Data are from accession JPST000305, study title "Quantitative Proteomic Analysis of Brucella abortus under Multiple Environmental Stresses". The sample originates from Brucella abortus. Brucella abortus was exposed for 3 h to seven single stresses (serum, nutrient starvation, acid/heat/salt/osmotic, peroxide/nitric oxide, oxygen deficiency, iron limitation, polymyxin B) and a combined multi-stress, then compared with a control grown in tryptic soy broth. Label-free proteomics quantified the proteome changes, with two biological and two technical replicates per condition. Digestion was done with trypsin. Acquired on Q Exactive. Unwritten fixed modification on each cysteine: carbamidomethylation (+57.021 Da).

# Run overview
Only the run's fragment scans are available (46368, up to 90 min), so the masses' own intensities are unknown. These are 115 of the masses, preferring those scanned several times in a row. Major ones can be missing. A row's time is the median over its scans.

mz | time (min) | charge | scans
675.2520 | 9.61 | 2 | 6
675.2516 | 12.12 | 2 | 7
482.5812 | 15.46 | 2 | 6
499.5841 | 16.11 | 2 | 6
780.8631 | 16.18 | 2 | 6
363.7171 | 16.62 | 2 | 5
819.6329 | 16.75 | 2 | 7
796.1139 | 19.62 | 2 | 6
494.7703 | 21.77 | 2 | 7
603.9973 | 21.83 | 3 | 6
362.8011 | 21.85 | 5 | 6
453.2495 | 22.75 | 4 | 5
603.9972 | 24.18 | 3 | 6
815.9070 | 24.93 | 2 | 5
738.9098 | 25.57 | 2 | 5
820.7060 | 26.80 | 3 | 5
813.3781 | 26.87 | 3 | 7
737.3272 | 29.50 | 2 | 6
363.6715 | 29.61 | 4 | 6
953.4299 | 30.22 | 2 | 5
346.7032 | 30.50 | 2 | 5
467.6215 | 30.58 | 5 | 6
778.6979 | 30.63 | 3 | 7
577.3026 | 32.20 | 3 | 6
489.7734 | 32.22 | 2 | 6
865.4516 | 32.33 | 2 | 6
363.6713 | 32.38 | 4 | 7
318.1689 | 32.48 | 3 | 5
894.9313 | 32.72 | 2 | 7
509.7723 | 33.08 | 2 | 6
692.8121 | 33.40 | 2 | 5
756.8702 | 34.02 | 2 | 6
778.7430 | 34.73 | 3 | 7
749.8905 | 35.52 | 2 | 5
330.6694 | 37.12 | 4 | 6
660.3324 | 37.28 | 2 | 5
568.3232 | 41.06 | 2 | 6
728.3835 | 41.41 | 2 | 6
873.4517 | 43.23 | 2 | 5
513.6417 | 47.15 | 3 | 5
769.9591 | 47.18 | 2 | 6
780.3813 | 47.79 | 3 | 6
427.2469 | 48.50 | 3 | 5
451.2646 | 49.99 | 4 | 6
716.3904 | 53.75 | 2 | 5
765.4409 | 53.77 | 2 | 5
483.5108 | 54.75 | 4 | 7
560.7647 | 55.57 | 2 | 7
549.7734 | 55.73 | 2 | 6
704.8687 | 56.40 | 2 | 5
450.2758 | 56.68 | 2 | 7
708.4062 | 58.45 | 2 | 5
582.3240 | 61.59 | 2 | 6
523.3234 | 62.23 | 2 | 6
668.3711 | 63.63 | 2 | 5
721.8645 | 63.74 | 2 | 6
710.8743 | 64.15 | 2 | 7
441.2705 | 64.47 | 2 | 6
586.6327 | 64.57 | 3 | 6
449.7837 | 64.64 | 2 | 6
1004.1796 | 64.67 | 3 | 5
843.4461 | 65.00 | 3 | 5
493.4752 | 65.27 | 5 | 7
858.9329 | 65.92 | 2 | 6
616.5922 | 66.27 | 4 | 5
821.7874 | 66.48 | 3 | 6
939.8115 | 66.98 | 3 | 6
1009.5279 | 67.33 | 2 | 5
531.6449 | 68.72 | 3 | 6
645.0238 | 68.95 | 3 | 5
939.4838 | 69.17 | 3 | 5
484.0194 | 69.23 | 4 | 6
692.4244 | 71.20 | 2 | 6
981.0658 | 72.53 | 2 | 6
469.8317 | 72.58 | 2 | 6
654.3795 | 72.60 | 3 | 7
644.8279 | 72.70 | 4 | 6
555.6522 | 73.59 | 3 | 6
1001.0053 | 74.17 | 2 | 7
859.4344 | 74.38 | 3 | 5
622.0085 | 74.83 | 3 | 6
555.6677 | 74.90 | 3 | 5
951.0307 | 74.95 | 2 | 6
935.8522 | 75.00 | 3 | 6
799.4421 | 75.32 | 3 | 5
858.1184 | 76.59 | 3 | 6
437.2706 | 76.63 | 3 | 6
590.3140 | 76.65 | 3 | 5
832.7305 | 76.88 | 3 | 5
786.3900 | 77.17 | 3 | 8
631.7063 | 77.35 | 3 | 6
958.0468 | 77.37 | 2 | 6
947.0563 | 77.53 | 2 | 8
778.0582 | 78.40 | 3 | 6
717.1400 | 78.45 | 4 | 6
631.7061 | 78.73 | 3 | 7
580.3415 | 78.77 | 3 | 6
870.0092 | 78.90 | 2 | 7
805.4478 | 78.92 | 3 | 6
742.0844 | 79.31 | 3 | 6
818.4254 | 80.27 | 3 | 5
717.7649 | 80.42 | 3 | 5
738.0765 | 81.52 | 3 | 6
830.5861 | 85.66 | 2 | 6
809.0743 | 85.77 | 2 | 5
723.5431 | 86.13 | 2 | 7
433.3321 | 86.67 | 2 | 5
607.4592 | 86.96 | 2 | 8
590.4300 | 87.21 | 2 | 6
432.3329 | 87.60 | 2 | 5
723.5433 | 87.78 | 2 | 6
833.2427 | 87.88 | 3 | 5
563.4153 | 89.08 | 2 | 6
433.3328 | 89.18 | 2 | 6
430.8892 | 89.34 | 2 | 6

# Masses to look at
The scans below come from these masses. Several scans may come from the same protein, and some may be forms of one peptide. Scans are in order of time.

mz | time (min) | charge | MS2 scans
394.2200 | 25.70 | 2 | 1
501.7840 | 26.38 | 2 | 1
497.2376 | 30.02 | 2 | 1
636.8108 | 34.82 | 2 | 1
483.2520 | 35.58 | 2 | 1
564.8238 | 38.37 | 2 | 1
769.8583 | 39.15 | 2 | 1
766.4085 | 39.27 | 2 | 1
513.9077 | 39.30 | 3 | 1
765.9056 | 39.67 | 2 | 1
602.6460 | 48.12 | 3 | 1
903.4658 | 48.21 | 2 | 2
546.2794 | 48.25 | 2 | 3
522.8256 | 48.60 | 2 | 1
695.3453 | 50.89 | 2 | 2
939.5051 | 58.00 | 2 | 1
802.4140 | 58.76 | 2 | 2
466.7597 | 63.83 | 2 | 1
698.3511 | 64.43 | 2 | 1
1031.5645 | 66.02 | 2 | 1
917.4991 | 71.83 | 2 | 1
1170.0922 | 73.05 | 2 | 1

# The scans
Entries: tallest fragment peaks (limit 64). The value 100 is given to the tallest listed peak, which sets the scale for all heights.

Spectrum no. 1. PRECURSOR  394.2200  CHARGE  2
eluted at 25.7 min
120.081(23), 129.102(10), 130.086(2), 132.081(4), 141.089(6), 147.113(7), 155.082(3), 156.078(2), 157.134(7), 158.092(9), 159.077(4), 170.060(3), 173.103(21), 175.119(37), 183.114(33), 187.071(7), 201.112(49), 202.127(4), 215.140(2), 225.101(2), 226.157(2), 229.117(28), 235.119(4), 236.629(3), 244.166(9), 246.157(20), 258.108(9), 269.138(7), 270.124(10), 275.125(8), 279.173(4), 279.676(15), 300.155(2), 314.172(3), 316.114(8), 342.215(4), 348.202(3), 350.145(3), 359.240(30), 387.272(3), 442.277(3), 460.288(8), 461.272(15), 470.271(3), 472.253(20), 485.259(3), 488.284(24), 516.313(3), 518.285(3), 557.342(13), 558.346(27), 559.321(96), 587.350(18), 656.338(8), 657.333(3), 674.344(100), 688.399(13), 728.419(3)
Labelled peaks: y1 = 175.119 | y2 = 246.157 | y3 = 359.240 | y4 = 488.284 | y5 = 559.321 | y6 = 674.344 | b2 = 229.117 | b3 = 300.155 | y1-NH3 = 158.092 | y3-NH3 = 342.215 | y4-H2O = 470.271 | y6-H2O = 656.338 | y6-NH3 = 657.333 | internal-DA-CO = 159.077 | internal-DA = 187.071 | internal-AEL = 314.172 | internal-DAE = 316.114
Suggested sequence: LDAELAR, probability 0.99
From: histidine kinase (bvrS, Q57AG8)

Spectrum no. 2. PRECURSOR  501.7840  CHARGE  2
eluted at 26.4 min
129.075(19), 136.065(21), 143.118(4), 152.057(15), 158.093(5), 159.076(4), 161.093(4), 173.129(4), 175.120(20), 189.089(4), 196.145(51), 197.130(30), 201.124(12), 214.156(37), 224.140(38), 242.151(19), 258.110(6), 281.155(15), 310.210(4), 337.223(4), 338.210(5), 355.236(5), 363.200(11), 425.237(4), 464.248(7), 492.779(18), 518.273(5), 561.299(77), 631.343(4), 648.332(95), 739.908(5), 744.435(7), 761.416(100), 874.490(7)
Labelled peaks: y1 = 175.120 | y3 = 363.200 | y4 = 464.248 | y5 = 561.299 | y5^2+ = 281.155 | y6 = 648.332 | y7 = 761.416 | b2 = 242.151 | b3 = 355.236 | y1-NH3 = 158.093 | b2-H2O = 224.140 | b3-H2O = 337.223 | b3-NH3 = 338.210 | b4-NH3 = 425.237 | a2 = 214.156 | p-H2O^2+ = 492.779 | internal-TS-CO = 161.093 | internal-IS-CO = 173.129 | internal-TS = 189.089 | internal-IS = 201.124
Suggested sequence: QLISPTSTR, probability 0.99
From: histidine kinase (bvrS, Q57AG8)

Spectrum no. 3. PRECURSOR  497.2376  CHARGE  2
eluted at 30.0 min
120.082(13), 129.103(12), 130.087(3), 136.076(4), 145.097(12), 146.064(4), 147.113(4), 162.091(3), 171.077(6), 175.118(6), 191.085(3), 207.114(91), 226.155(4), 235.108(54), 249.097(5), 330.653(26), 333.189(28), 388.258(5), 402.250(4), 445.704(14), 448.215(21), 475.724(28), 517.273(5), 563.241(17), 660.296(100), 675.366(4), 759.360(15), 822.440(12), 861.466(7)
Labelled peaks: y1 = 175.118 | y3 = 333.189 | y4 = 448.215 | y5 = 563.241 | y6 = 660.296 | y6^2+ = 330.653 | y7 = 759.360 | b2 = 235.108 | a2 = 207.114 | F immonium = 120.082
Suggested sequence: SFVPDDTGR, probability 0.99
From: histidine kinase (bvrS, Q57AG8)

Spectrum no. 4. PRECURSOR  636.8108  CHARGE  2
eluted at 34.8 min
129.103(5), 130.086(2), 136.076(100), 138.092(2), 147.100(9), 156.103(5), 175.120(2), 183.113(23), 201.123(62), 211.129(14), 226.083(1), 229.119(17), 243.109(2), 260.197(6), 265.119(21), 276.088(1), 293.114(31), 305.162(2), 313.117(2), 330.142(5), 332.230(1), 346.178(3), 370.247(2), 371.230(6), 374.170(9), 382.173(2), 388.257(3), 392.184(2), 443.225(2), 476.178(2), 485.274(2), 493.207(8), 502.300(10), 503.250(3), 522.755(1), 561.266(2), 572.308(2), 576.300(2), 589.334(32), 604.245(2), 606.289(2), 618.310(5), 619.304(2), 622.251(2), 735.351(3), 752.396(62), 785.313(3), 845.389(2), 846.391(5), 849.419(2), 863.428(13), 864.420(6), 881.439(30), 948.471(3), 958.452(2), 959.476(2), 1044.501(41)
Labelled peaks: y2 = 260.197 | y3 = 388.257 | y4 = 502.300 | y5 = 589.334 | y6 = 752.396 | y7 = 881.439 | y8 = 1044.501 | y8^2+ = 522.755 | b2 = 229.119 | b3 = 392.184 | y1-H2O = 129.103 | y1-NH3 = 130.086 | y3-H2O = 370.247 | y3-NH3 = 371.230 | y4-NH3 = 485.274 | y5-NH3 = 572.308 | y7-H2O = 863.428 | y7-NH3 = 864.420 | b3-H2O = 374.170 | a2 = 201.123 | internal-NQ = 243.109 | internal-YE-CO = 265.119 | internal-YE = 293.114 | internal-SNQ = 330.142 | internal-SNQL = 443.225 | internal-YSNQ = 493.207 | Y immonium = 136.076
Suggested sequence: EVYEYSNQLK, probability 0.99
From: 2-isopropylmalate synthase (leuA, Q57BV2)

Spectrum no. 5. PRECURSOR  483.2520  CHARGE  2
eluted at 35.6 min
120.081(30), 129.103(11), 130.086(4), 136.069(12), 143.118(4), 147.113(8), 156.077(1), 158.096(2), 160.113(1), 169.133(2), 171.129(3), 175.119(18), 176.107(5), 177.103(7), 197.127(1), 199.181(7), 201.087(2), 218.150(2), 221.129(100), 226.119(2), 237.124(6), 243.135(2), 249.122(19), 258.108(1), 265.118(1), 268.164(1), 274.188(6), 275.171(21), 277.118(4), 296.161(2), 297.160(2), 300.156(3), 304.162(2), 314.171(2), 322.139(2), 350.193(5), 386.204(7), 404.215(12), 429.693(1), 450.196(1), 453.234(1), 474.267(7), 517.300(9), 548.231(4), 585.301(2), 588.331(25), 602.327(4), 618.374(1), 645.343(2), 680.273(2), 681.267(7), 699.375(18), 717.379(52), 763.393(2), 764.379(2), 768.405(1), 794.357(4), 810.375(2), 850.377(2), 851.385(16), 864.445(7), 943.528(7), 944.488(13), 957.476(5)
Labelled peaks: y1 = 147.113 | y2 = 218.150 | y3 = 275.171 | y4 = 404.215 | y5 = 517.300 | y6 = 588.331 | y7 = 717.379 | y8 = 864.445 | b2 = 249.122 | y1-H2O = 129.103 | y1-NH3 = 130.086 | y4-H2O = 386.204 | y7-H2O = 699.375 | a2 = 221.129 | internal-EA = 201.087 | internal-LE = 243.135 | internal-EGA = 258.108 | internal-FE = 277.118 | internal-EAL-H2O = 296.161 | internal-LEG = 300.156 | internal-EAL = 314.171 | F immonium = 120.081
Suggested sequence: TFEALEGAK, probability 0.99
From: 2-isopropylmalate synthase (leuA, Q57BV2)

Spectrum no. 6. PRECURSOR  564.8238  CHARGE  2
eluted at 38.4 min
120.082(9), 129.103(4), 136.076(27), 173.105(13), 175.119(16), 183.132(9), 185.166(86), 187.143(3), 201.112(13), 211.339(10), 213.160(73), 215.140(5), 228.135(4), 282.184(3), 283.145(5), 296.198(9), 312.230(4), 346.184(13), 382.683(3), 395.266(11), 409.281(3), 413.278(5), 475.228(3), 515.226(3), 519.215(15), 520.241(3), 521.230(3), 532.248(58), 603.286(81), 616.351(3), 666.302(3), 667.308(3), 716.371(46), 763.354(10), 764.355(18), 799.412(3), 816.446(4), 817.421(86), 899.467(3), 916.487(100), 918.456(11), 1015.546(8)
Labelled peaks: y1 = 175.119 | y3 = 346.184 | y4 = 475.228 | y5 = 532.248 | y6 = 603.286 | y7 = 716.371 | y8 = 817.421 | y9 = 916.487 | b2 = 213.160 | b3 = 312.230 | b4 = 413.278 | y5-NH3 = 515.226 | y8-H2O = 799.412 | y9-NH3 = 899.467 | b4-H2O = 395.266 | a2 = 185.166 | internal-TL-CO = 187.143 | internal-TL = 215.140
Suggested sequence: IVVTLAGEGNR, probability 0.99
From: histidine kinase (bvrS, Q57AG8)

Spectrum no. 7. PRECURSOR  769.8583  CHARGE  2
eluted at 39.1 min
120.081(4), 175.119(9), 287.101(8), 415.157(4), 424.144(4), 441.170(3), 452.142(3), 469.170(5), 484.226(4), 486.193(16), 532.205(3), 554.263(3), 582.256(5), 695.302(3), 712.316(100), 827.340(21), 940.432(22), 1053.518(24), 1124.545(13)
Labelled peaks: y1 = 175.119 | y4 = 484.226 | y6 = 712.316 | y7 = 827.340 | y8 = 940.432 | y9 = 1053.518 | y10 = 1124.545 | b3 = 287.101 | b4 = 415.157 | b5 = 486.193 | y6-NH3 = 695.302 | y10-NH3^2+ = 554.263 | b5-NH3 = 469.170 | b6-NH3 = 582.256
Suggested sequence: DGNQALIDPMGHDR, probability 0.99
From: 2-isopropylmalate synthase (leuA, Q57BV2)

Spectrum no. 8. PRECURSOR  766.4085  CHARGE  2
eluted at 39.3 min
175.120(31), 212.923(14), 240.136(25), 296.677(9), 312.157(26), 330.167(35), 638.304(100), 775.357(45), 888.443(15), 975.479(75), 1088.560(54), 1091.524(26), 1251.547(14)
Labelled peaks: y1 = 175.120 | y5 = 638.304 | y6 = 775.357 | y7 = 888.443 | y8 = 975.479 | y9 = 1088.560 | b3 = 330.167 | b3-H2O = 312.157
Suggested sequence: ESLIISLHPHNDR picked at isotope +1, probability 0.99
From: 2-isopropylmalate synthase (leuA, Q57BV2)

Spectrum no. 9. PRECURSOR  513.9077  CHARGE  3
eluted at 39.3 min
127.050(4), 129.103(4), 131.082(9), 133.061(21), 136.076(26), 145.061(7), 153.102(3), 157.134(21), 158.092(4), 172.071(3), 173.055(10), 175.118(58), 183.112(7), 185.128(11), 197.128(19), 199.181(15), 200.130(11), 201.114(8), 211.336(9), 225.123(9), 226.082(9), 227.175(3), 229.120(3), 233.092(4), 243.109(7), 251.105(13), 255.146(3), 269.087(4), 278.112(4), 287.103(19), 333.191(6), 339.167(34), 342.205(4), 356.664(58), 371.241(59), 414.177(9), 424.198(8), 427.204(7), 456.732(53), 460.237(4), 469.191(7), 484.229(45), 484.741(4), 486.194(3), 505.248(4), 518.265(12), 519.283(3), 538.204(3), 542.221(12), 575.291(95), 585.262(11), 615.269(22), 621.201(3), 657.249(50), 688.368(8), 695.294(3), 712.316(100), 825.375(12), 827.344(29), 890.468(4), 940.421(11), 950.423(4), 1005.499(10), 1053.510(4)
Labelled peaks: y1 = 175.118 | y3 = 427.204 | y4 = 484.229 | y5 = 615.269 | y6 = 712.316 | y6^2+ = 356.664 | y7 = 827.344 | y7^2+ = 414.177 | y8 = 940.421 | y9 = 1053.510 | b2 = 173.055 | b3 = 287.103 | b5 = 486.194 | y1-NH3 = 158.092 | y6-NH3 = 695.294 | b3-H2O = 269.087 | a2 = 145.061 | internal-PMGHD = 538.204
Suggested sequence: DGNQALIDPMGHDR picked at isotope +1, probability 0.99
From: 2-isopropylmalate synthase (leuA, Q57BV2)

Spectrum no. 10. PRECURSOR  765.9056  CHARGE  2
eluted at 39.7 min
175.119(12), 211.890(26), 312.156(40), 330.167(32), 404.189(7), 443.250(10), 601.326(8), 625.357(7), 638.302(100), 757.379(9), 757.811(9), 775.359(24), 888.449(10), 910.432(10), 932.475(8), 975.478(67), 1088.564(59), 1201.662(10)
Labelled peaks: y1 = 175.119 | y3 = 404.189 | y5 = 638.302 | y6 = 775.359 | y7 = 888.449 | y8 = 975.478 | y9 = 1088.564 | y10^2+ = 601.326 | b3 = 330.167 | b4 = 443.250 | b3-H2O = 312.156 | b6-H2O = 625.357
Suggested sequence: ESLIISLHPHNDR, probability 0.99
From: 2-isopropylmalate synthase (leuA, Q57BV2)

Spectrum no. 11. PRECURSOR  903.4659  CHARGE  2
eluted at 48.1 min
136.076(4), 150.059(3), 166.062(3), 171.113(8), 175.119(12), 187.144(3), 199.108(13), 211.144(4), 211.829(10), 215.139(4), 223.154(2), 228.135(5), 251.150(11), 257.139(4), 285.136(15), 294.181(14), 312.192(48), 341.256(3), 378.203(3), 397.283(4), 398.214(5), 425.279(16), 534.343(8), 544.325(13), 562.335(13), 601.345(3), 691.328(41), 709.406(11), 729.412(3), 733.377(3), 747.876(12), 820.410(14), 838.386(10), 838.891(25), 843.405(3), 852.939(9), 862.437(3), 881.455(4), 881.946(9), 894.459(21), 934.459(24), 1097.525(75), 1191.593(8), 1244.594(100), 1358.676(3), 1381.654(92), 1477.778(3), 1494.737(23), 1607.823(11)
Labelled peaks: y1 = 175.119 | y7 = 820.410 | y8 = 934.459 | y9 = 1097.525 | y10 = 1244.594 | y11 = 1381.654 | y11^2+ = 691.328 | y12 = 1494.737 | y12^2+ = 747.876 | y13 = 1607.823 | y14^2+ = 852.939 | b2 = 199.108 | b3 = 312.192 | b4 = 425.279 | b5 = 562.335 | b6 = 709.406 | b3-H2O = 294.181 | b5-H2O = 544.325 | a2 = 171.113 | a4 = 397.283 | a5 = 534.343 | p-H2O^2+ = 894.459 | internal-PI = 211.144 | internal-IH-CO = 223.154 | internal-IH = 251.150 | internal-HF-CO = 257.139 | internal-HF = 285.136 | Y immonium = 136.076
Suggested sequence: TPIIHFYNSTSELQR, probability 0.99
From: 2-isopropylmalate synthase (leuA, Q57BV2)

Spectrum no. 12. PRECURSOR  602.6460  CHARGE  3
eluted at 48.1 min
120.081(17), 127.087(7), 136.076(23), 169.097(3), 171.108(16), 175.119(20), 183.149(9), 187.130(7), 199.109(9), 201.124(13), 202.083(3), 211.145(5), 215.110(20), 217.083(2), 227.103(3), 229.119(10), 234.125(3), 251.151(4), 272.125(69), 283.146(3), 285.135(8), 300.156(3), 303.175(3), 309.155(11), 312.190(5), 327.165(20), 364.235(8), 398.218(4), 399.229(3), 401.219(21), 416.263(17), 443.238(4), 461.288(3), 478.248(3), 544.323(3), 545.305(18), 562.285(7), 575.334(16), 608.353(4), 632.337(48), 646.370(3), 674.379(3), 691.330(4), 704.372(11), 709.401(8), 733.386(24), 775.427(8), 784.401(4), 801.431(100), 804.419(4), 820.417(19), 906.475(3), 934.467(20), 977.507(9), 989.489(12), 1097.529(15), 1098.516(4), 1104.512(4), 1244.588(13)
Same neutral mass as scan 11, in a different charge state and at about the same time. Recurring here: that scan's b3, b6, y1, y7, y8, y9, y10 and y11^2+.
Labelled peaks: y1 = 175.119 | y2 = 303.175 | y3 = 416.263 | y4 = 545.305 | y5 = 632.337 | y6 = 733.386 | y7 = 820.417 | y8 = 934.467 | y9 = 1097.529 | y10 = 1244.588 | y11^2+ = 691.330 | y13^2+ = 804.419 | b2 = 199.109 | b3 = 312.190 | b6 = 709.401 | b5-H2O = 544.323 | internal-IIH = 364.235 | internal-IHF = 398.218 | internal-PIIH = 461.288 | internal-PIIHF = 608.353 | F immonium = 120.081 | Y immonium = 136.076
Suggested sequence: TPIIHFYNSTSELQR, probability 0.99
From: 2-isopropylmalate synthase (leuA, Q57BV2)
Probably mixed in: DIAMTGEVTLR, 2+, precursor 603.32. Ions: b2 = 229.119 | b3 = 300.156 | y7 = 775.427 | y8 = 906.475 | y9 = 977.507

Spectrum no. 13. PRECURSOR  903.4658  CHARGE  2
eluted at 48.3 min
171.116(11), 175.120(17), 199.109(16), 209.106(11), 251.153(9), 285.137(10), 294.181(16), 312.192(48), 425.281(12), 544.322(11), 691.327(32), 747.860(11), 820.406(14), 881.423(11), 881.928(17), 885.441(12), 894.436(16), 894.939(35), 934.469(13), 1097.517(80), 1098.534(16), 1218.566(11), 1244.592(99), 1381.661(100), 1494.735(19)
Same precursor as scan 11 and at about the same time. Shared peaks include scan 11's y7, y8, y9, y10, y11, y11^2+, y12 and y12^2+.
Labelled peaks: y1 = 175.120 | y7 = 820.406 | y8 = 934.469 | y9 = 1097.517 | y10 = 1244.592 | y11 = 1381.661 | y11^2+ = 691.327 | y12 = 1494.735 | y12^2+ = 747.860 | b2 = 199.109 | b3 = 312.192 | b4 = 425.281 | b3-H2O = 294.181 | b5-H2O = 544.322 | a2 = 171.116 | p-NH3^2+ = 894.939 | internal-IH = 251.153 | internal-HF = 285.137
Suggested sequence: TPIIHFYNSTSELQR, probability 0.99
From: 2-isopropylmalate synthase (leuA, Q57BV2)

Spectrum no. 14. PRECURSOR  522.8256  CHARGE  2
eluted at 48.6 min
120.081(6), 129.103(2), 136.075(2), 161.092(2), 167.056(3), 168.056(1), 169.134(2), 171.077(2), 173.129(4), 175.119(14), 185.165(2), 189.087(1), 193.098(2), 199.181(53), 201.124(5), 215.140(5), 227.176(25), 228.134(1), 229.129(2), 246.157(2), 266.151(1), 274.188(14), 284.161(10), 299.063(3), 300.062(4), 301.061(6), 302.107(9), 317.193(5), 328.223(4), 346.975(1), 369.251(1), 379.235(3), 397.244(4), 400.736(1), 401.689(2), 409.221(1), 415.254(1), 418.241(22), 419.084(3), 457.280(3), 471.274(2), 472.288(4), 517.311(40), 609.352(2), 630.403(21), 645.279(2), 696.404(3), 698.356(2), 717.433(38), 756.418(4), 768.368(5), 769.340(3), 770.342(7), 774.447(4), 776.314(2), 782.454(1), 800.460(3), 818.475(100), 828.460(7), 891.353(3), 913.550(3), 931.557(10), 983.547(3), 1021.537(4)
Labelled peaks: y1 = 175.119 | y2 = 246.157 | y3 = 317.193 | y4 = 418.241 | y5 = 517.311 | y6 = 630.403 | y7 = 717.433 | y8 = 818.475 | y9 = 931.557 | b2 = 227.176 | b3 = 328.223 | b4 = 415.254 | y2-NH3 = 229.129 | y8-H2O = 800.460 | y8-H2O^2+ = 400.736 | y9-H2O = 913.550 | y9-H2O^2+ = 457.280 | b4-H2O = 397.244 | a2 = 199.181 | internal-TS-CO = 161.092 | internal-TS-H2O = 171.077 | internal-SL-CO = 173.129 | internal-TS = 189.087 | internal-SL = 201.124 | internal-LT = 215.140
Suggested sequence: LLTSLVTAAR, probability 0.99
From: histidine kinase (bvrS, Q57AG8)

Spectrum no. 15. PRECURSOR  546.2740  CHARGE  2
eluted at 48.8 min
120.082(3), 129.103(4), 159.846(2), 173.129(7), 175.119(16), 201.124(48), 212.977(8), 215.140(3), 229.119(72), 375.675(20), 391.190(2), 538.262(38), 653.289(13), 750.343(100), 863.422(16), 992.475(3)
Labelled peaks: y1 = 175.119 | y3 = 391.190 | y4 = 538.262 | y5 = 653.289 | y6 = 750.343 | y6^2+ = 375.675 | y7 = 863.422 | y8 = 992.475 | b2 = 229.119 | a2 = 201.124 | F immonium = 120.082
Suggested sequence: VEIPDFSER, probability 0.99
From: histidine kinase (bvrS, Q57AG8)

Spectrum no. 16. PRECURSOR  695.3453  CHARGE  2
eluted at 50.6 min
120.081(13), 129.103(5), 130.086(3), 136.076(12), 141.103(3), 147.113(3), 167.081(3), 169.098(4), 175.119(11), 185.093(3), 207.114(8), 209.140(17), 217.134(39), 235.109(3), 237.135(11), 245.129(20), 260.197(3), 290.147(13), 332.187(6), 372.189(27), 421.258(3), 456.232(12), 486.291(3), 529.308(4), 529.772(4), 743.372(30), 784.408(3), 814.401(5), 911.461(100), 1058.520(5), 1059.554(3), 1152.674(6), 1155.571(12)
Labelled peaks: y1 = 175.119 | y2 = 290.147 | y6 = 743.372 | y6^2+ = 372.189 | y7 = 814.401 | y8 = 911.461 | y8^2+ = 456.232 | y9 = 1058.520 | y9^2+ = 529.772 | y10 = 1155.571 | b2 = 235.109 | a2 = 207.114 | internal-AP-CO = 141.103 | internal-AP = 169.098 | internal-PF-CO = 217.134 | internal-PF = 245.129 | F immonium = 120.081 | Y immonium = 136.076
Suggested sequence: YAPFPAPQLDDR, probability 0.99
From: 2-isopropylmalate synthase (leuA, Q57BV2)

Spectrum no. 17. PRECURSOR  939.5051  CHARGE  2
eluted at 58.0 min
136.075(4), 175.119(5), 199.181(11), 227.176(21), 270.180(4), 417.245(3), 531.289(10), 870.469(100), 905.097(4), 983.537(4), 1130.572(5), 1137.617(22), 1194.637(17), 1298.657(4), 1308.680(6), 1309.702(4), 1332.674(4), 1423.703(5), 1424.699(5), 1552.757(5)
Labelled peaks: y1 = 175.119 | y3 = 417.245 | y4 = 531.289 | y7 = 870.469 | y8 = 983.537 | y10 = 1137.617 | y11 = 1194.637 | y12 = 1308.680 | y13 = 1423.703 | y14 = 1552.757 | b2 = 227.176 | a2 = 199.181 | y13 isotope = 1424.699
Suggested sequence: ILVEDNGPGIPIENIER, probability 0.99
From: histidine kinase (bvrS, Q57AG8)

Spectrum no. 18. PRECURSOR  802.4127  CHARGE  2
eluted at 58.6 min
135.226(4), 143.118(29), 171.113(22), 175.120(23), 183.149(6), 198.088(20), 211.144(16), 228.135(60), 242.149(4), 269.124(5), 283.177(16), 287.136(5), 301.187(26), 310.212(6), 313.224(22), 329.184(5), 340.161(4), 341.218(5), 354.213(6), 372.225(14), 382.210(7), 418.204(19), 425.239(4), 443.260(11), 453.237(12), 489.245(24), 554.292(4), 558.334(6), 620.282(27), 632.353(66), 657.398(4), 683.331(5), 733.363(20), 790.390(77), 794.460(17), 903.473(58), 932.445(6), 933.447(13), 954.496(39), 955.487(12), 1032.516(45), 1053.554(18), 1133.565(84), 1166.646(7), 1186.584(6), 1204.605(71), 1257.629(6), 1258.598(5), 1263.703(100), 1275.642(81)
Labelled peaks: y1 = 175.120 | y4 = 418.204 | y5 = 489.245 | y6 = 620.282 | y7 = 733.363 | y8 = 790.390 | y9 = 903.473 | y10 = 1032.516 | y11 = 1133.565 | y12 = 1204.605 | y13 = 1275.642 | b4 = 329.184 | y12-H2O = 1186.584 | y13-H2O = 1257.629 | y13-NH3 = 1258.598 | b3-H2O = 198.088 | b5-H2O = 382.210 | b7-H2O = 554.292 | b8-H2O = 683.331 | a4 = 301.187 | internal-GIA = 242.149
Suggested sequence: GTGIAATELGLMAGADR, probability 0.99
From: 2-isopropylmalate synthase (leuA, Q57BV2)
Probably mixed in: VAGLPLVCHVVNAVR, 2+, precursor 802.46. Ions: b2 = 171.113 | b3 = 228.135 | b4 = 341.218 | y5 = 558.334 | y7 = 794.460 | y8 = 954.496 | y10 = 1166.646 | y11 = 1263.703

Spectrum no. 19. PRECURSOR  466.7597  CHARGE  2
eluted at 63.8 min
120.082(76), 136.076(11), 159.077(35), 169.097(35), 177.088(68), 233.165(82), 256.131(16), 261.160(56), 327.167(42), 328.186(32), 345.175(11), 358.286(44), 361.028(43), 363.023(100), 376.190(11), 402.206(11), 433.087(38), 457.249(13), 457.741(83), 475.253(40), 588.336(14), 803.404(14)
Labelled peaks: y2 = 177.088 | y4 = 345.175 | b2 = 261.160 | b4 = 475.253 | b5 = 588.336 | y2-H2O = 159.077 | y4-H2O = 327.167 | b4-H2O = 457.249 | a2 = 233.165 | internal-PA = 169.097 | internal-PAS = 256.131 | internal-IVD = 328.186 | F immonium = 120.082
Suggested sequence: FIVDLPASA, probability 0.99
From: histidine kinase (bvrS, Q57AG8)

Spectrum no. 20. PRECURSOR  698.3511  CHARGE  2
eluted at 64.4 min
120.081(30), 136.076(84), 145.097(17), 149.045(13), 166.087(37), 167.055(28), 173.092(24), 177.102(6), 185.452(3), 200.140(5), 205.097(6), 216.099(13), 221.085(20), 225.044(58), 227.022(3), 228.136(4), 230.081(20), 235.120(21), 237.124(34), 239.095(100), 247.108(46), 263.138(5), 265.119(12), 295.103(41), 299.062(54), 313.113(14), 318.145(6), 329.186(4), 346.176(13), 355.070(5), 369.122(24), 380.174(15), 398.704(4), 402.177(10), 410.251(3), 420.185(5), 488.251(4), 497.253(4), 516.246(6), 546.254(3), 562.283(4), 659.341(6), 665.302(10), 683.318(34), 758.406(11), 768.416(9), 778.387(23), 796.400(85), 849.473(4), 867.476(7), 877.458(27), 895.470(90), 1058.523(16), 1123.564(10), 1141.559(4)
Labelled peaks: y1 = 166.087 | y2 = 237.124 | b2 = 235.120 | b4 = 497.253 | b6 = 683.318 | b7 = 796.400 | b7^2+ = 398.704 | b8 = 895.470 | b3-H2O = 380.174 | b6-H2O = 665.302 | b7-H2O = 778.387 | b8-H2O = 877.458 | a8 = 867.476 | internal-TA-CO = 145.097 | internal-TA = 173.092 | internal-YT-H2O = 247.108 | internal-YV = 263.138 | internal-YT = 265.119 | internal-PYVGE = 546.254 | internal-PYVGEL = 659.341 | F immonium = 120.081 | Y immonium = 136.076
Suggested sequence: HPYVGELVYTAF, probability 0.99
From: 2-isopropylmalate synthase (leuA, Q57BV2)

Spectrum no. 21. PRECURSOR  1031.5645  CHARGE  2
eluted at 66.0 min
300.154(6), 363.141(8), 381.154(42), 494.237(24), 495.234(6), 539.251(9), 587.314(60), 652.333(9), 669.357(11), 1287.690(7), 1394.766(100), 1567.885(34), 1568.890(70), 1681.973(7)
Labelled peaks: y14 = 1568.890 | y15 = 1681.973 | b4 = 381.154 | b5 = 494.237 | y13-H2O = 1394.766 | b4-H2O = 363.141
Suggested sequence: AGHDLRLGQVVSNLIENAR, probability 0.60; alternatively another sequence or form, probability 0.40
From: histidine kinase (bvrS, Q57AG8), if the peptide is right

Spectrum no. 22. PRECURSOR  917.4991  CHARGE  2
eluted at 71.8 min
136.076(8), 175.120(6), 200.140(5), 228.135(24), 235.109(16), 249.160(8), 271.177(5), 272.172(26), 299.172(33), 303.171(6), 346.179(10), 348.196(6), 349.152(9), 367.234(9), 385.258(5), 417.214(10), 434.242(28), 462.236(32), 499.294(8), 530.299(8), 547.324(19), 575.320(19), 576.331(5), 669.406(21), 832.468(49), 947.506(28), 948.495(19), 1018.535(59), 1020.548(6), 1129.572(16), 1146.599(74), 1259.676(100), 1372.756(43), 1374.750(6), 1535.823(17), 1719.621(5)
Labelled peaks: y1 = 175.120 | y2 = 272.172 | y3 = 385.258 | y6 = 669.406 | y7 = 832.468 | y8 = 947.506 | y9 = 1018.535 | y10 = 1146.599 | y11 = 1259.676 | y12 = 1372.756 | y13 = 1535.823 | b3 = 228.135 | b4 = 299.172 | b5 = 462.236 | b6 = 575.320 | y10-NH3 = 1129.572 | a3 = 200.140 | a4 = 271.177 | a5 = 434.242 | a6 = 547.324 | internal-AY = 235.109 | internal-IAY = 348.196 | Y immonium = 136.076
Suggested sequence: GGIAYILQADYGLNLPR, probability 0.99
From: 2-isopropylmalate synthase (leuA, Q57BV2)

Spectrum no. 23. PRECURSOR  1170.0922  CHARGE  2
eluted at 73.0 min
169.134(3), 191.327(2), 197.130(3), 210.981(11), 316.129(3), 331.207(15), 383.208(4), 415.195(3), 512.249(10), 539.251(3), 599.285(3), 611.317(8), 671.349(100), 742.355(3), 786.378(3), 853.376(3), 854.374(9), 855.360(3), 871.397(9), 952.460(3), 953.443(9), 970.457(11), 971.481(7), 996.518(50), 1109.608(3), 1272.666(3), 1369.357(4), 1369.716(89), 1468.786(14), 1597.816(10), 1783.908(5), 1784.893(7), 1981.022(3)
Labelled peaks: y3 = 331.207 | y6 = 671.349 | y7 = 786.378 | y9 = 996.518 | y10 = 1109.608 | y11 = 1272.666 | y12 = 1369.716 | y13 = 1468.786 | y14 = 1597.816 | y15 = 1783.908 | b7 = 742.355 | b8 = 871.397 | b9 = 970.457 | b6-NH3 = 539.251 | b8-NH3 = 854.374 | b9-H2O = 952.460 | b9-NH3 = 953.443 | internal-PV-CO = 169.134 | internal-PV = 197.130 | internal-WE = 316.129 | internal-PVW = 383.208 | internal-PVWE = 512.249 | internal-PVWEV = 611.317
Suggested sequence: SANSPVWEVPYLPIDPQDVGR, probability 0.99
From: 2-isopropylmalate synthase (leuA, Q57BV2)

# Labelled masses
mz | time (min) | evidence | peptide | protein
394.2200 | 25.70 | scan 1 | LDAELAR | bvrS
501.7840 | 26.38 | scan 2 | QLISPTSTR | bvrS
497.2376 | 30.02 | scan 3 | SFVPDDTGR | bvrS
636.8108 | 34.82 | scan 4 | EVYEYSNQLK | leuA
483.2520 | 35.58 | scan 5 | TFEALEGAK | leuA
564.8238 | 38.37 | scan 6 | IVVTLAGEGNR | bvrS
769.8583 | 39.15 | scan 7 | DGNQALIDPMGHDR | leuA
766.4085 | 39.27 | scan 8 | ESLIISLHPHNDR picked at isotope +1 | leuA
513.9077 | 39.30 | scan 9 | DGNQALIDPMGHDR picked at isotope +1 | leuA
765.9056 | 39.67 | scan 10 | ESLIISLHPHNDR | leuA
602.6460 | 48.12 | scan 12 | TPIIHFYNSTSELQR | leuA
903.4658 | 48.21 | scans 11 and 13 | TPIIHFYNSTSELQR | leuA
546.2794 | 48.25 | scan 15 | VEIPDFSER | bvrS
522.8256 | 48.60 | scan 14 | LLTSLVTAAR | bvrS
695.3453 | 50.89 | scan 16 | YAPFPAPQLDDR | leuA
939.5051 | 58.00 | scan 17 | ILVEDNGPGIPIENIER | bvrS
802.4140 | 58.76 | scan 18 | GTGIAATELGLMAGADR | leuA
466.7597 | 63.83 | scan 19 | FIVDLPASA | bvrS
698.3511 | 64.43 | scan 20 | HPYVGELVYTAF | leuA
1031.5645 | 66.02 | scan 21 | AGHDLRLGQVVSNLIENAR (uncertain) | bvrS, if the peptide is right
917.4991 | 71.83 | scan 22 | GGIAYILQADYGLNLPR | leuA
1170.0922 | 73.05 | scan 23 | SANSPVWEVPYLPIDPQDVGR | leuA

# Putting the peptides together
- Scans 1, 2, 3, 6, 14, 15, 17 and 19: 8 peptides of histidine kinase (bvrS, Q57AG8). These scans cover residues 145-153, 332-340, 426-432, 443-452, 499-518, 521-537 and 593-601 of its 601 residues. Scan 21 may belong here too.
- Scans 4, 5, 7, 8, 9, 10, 11, 12, 13, 16, 18, 20, 22 and 23: 10 peptides of 2-isopropylmalate synthase (leuA, Q57BV2). These scans cover residues 28-39, 59-72, 132-155, 255-284, 327-336, 341-352, 369-389 and 404-420 of its 575 residues.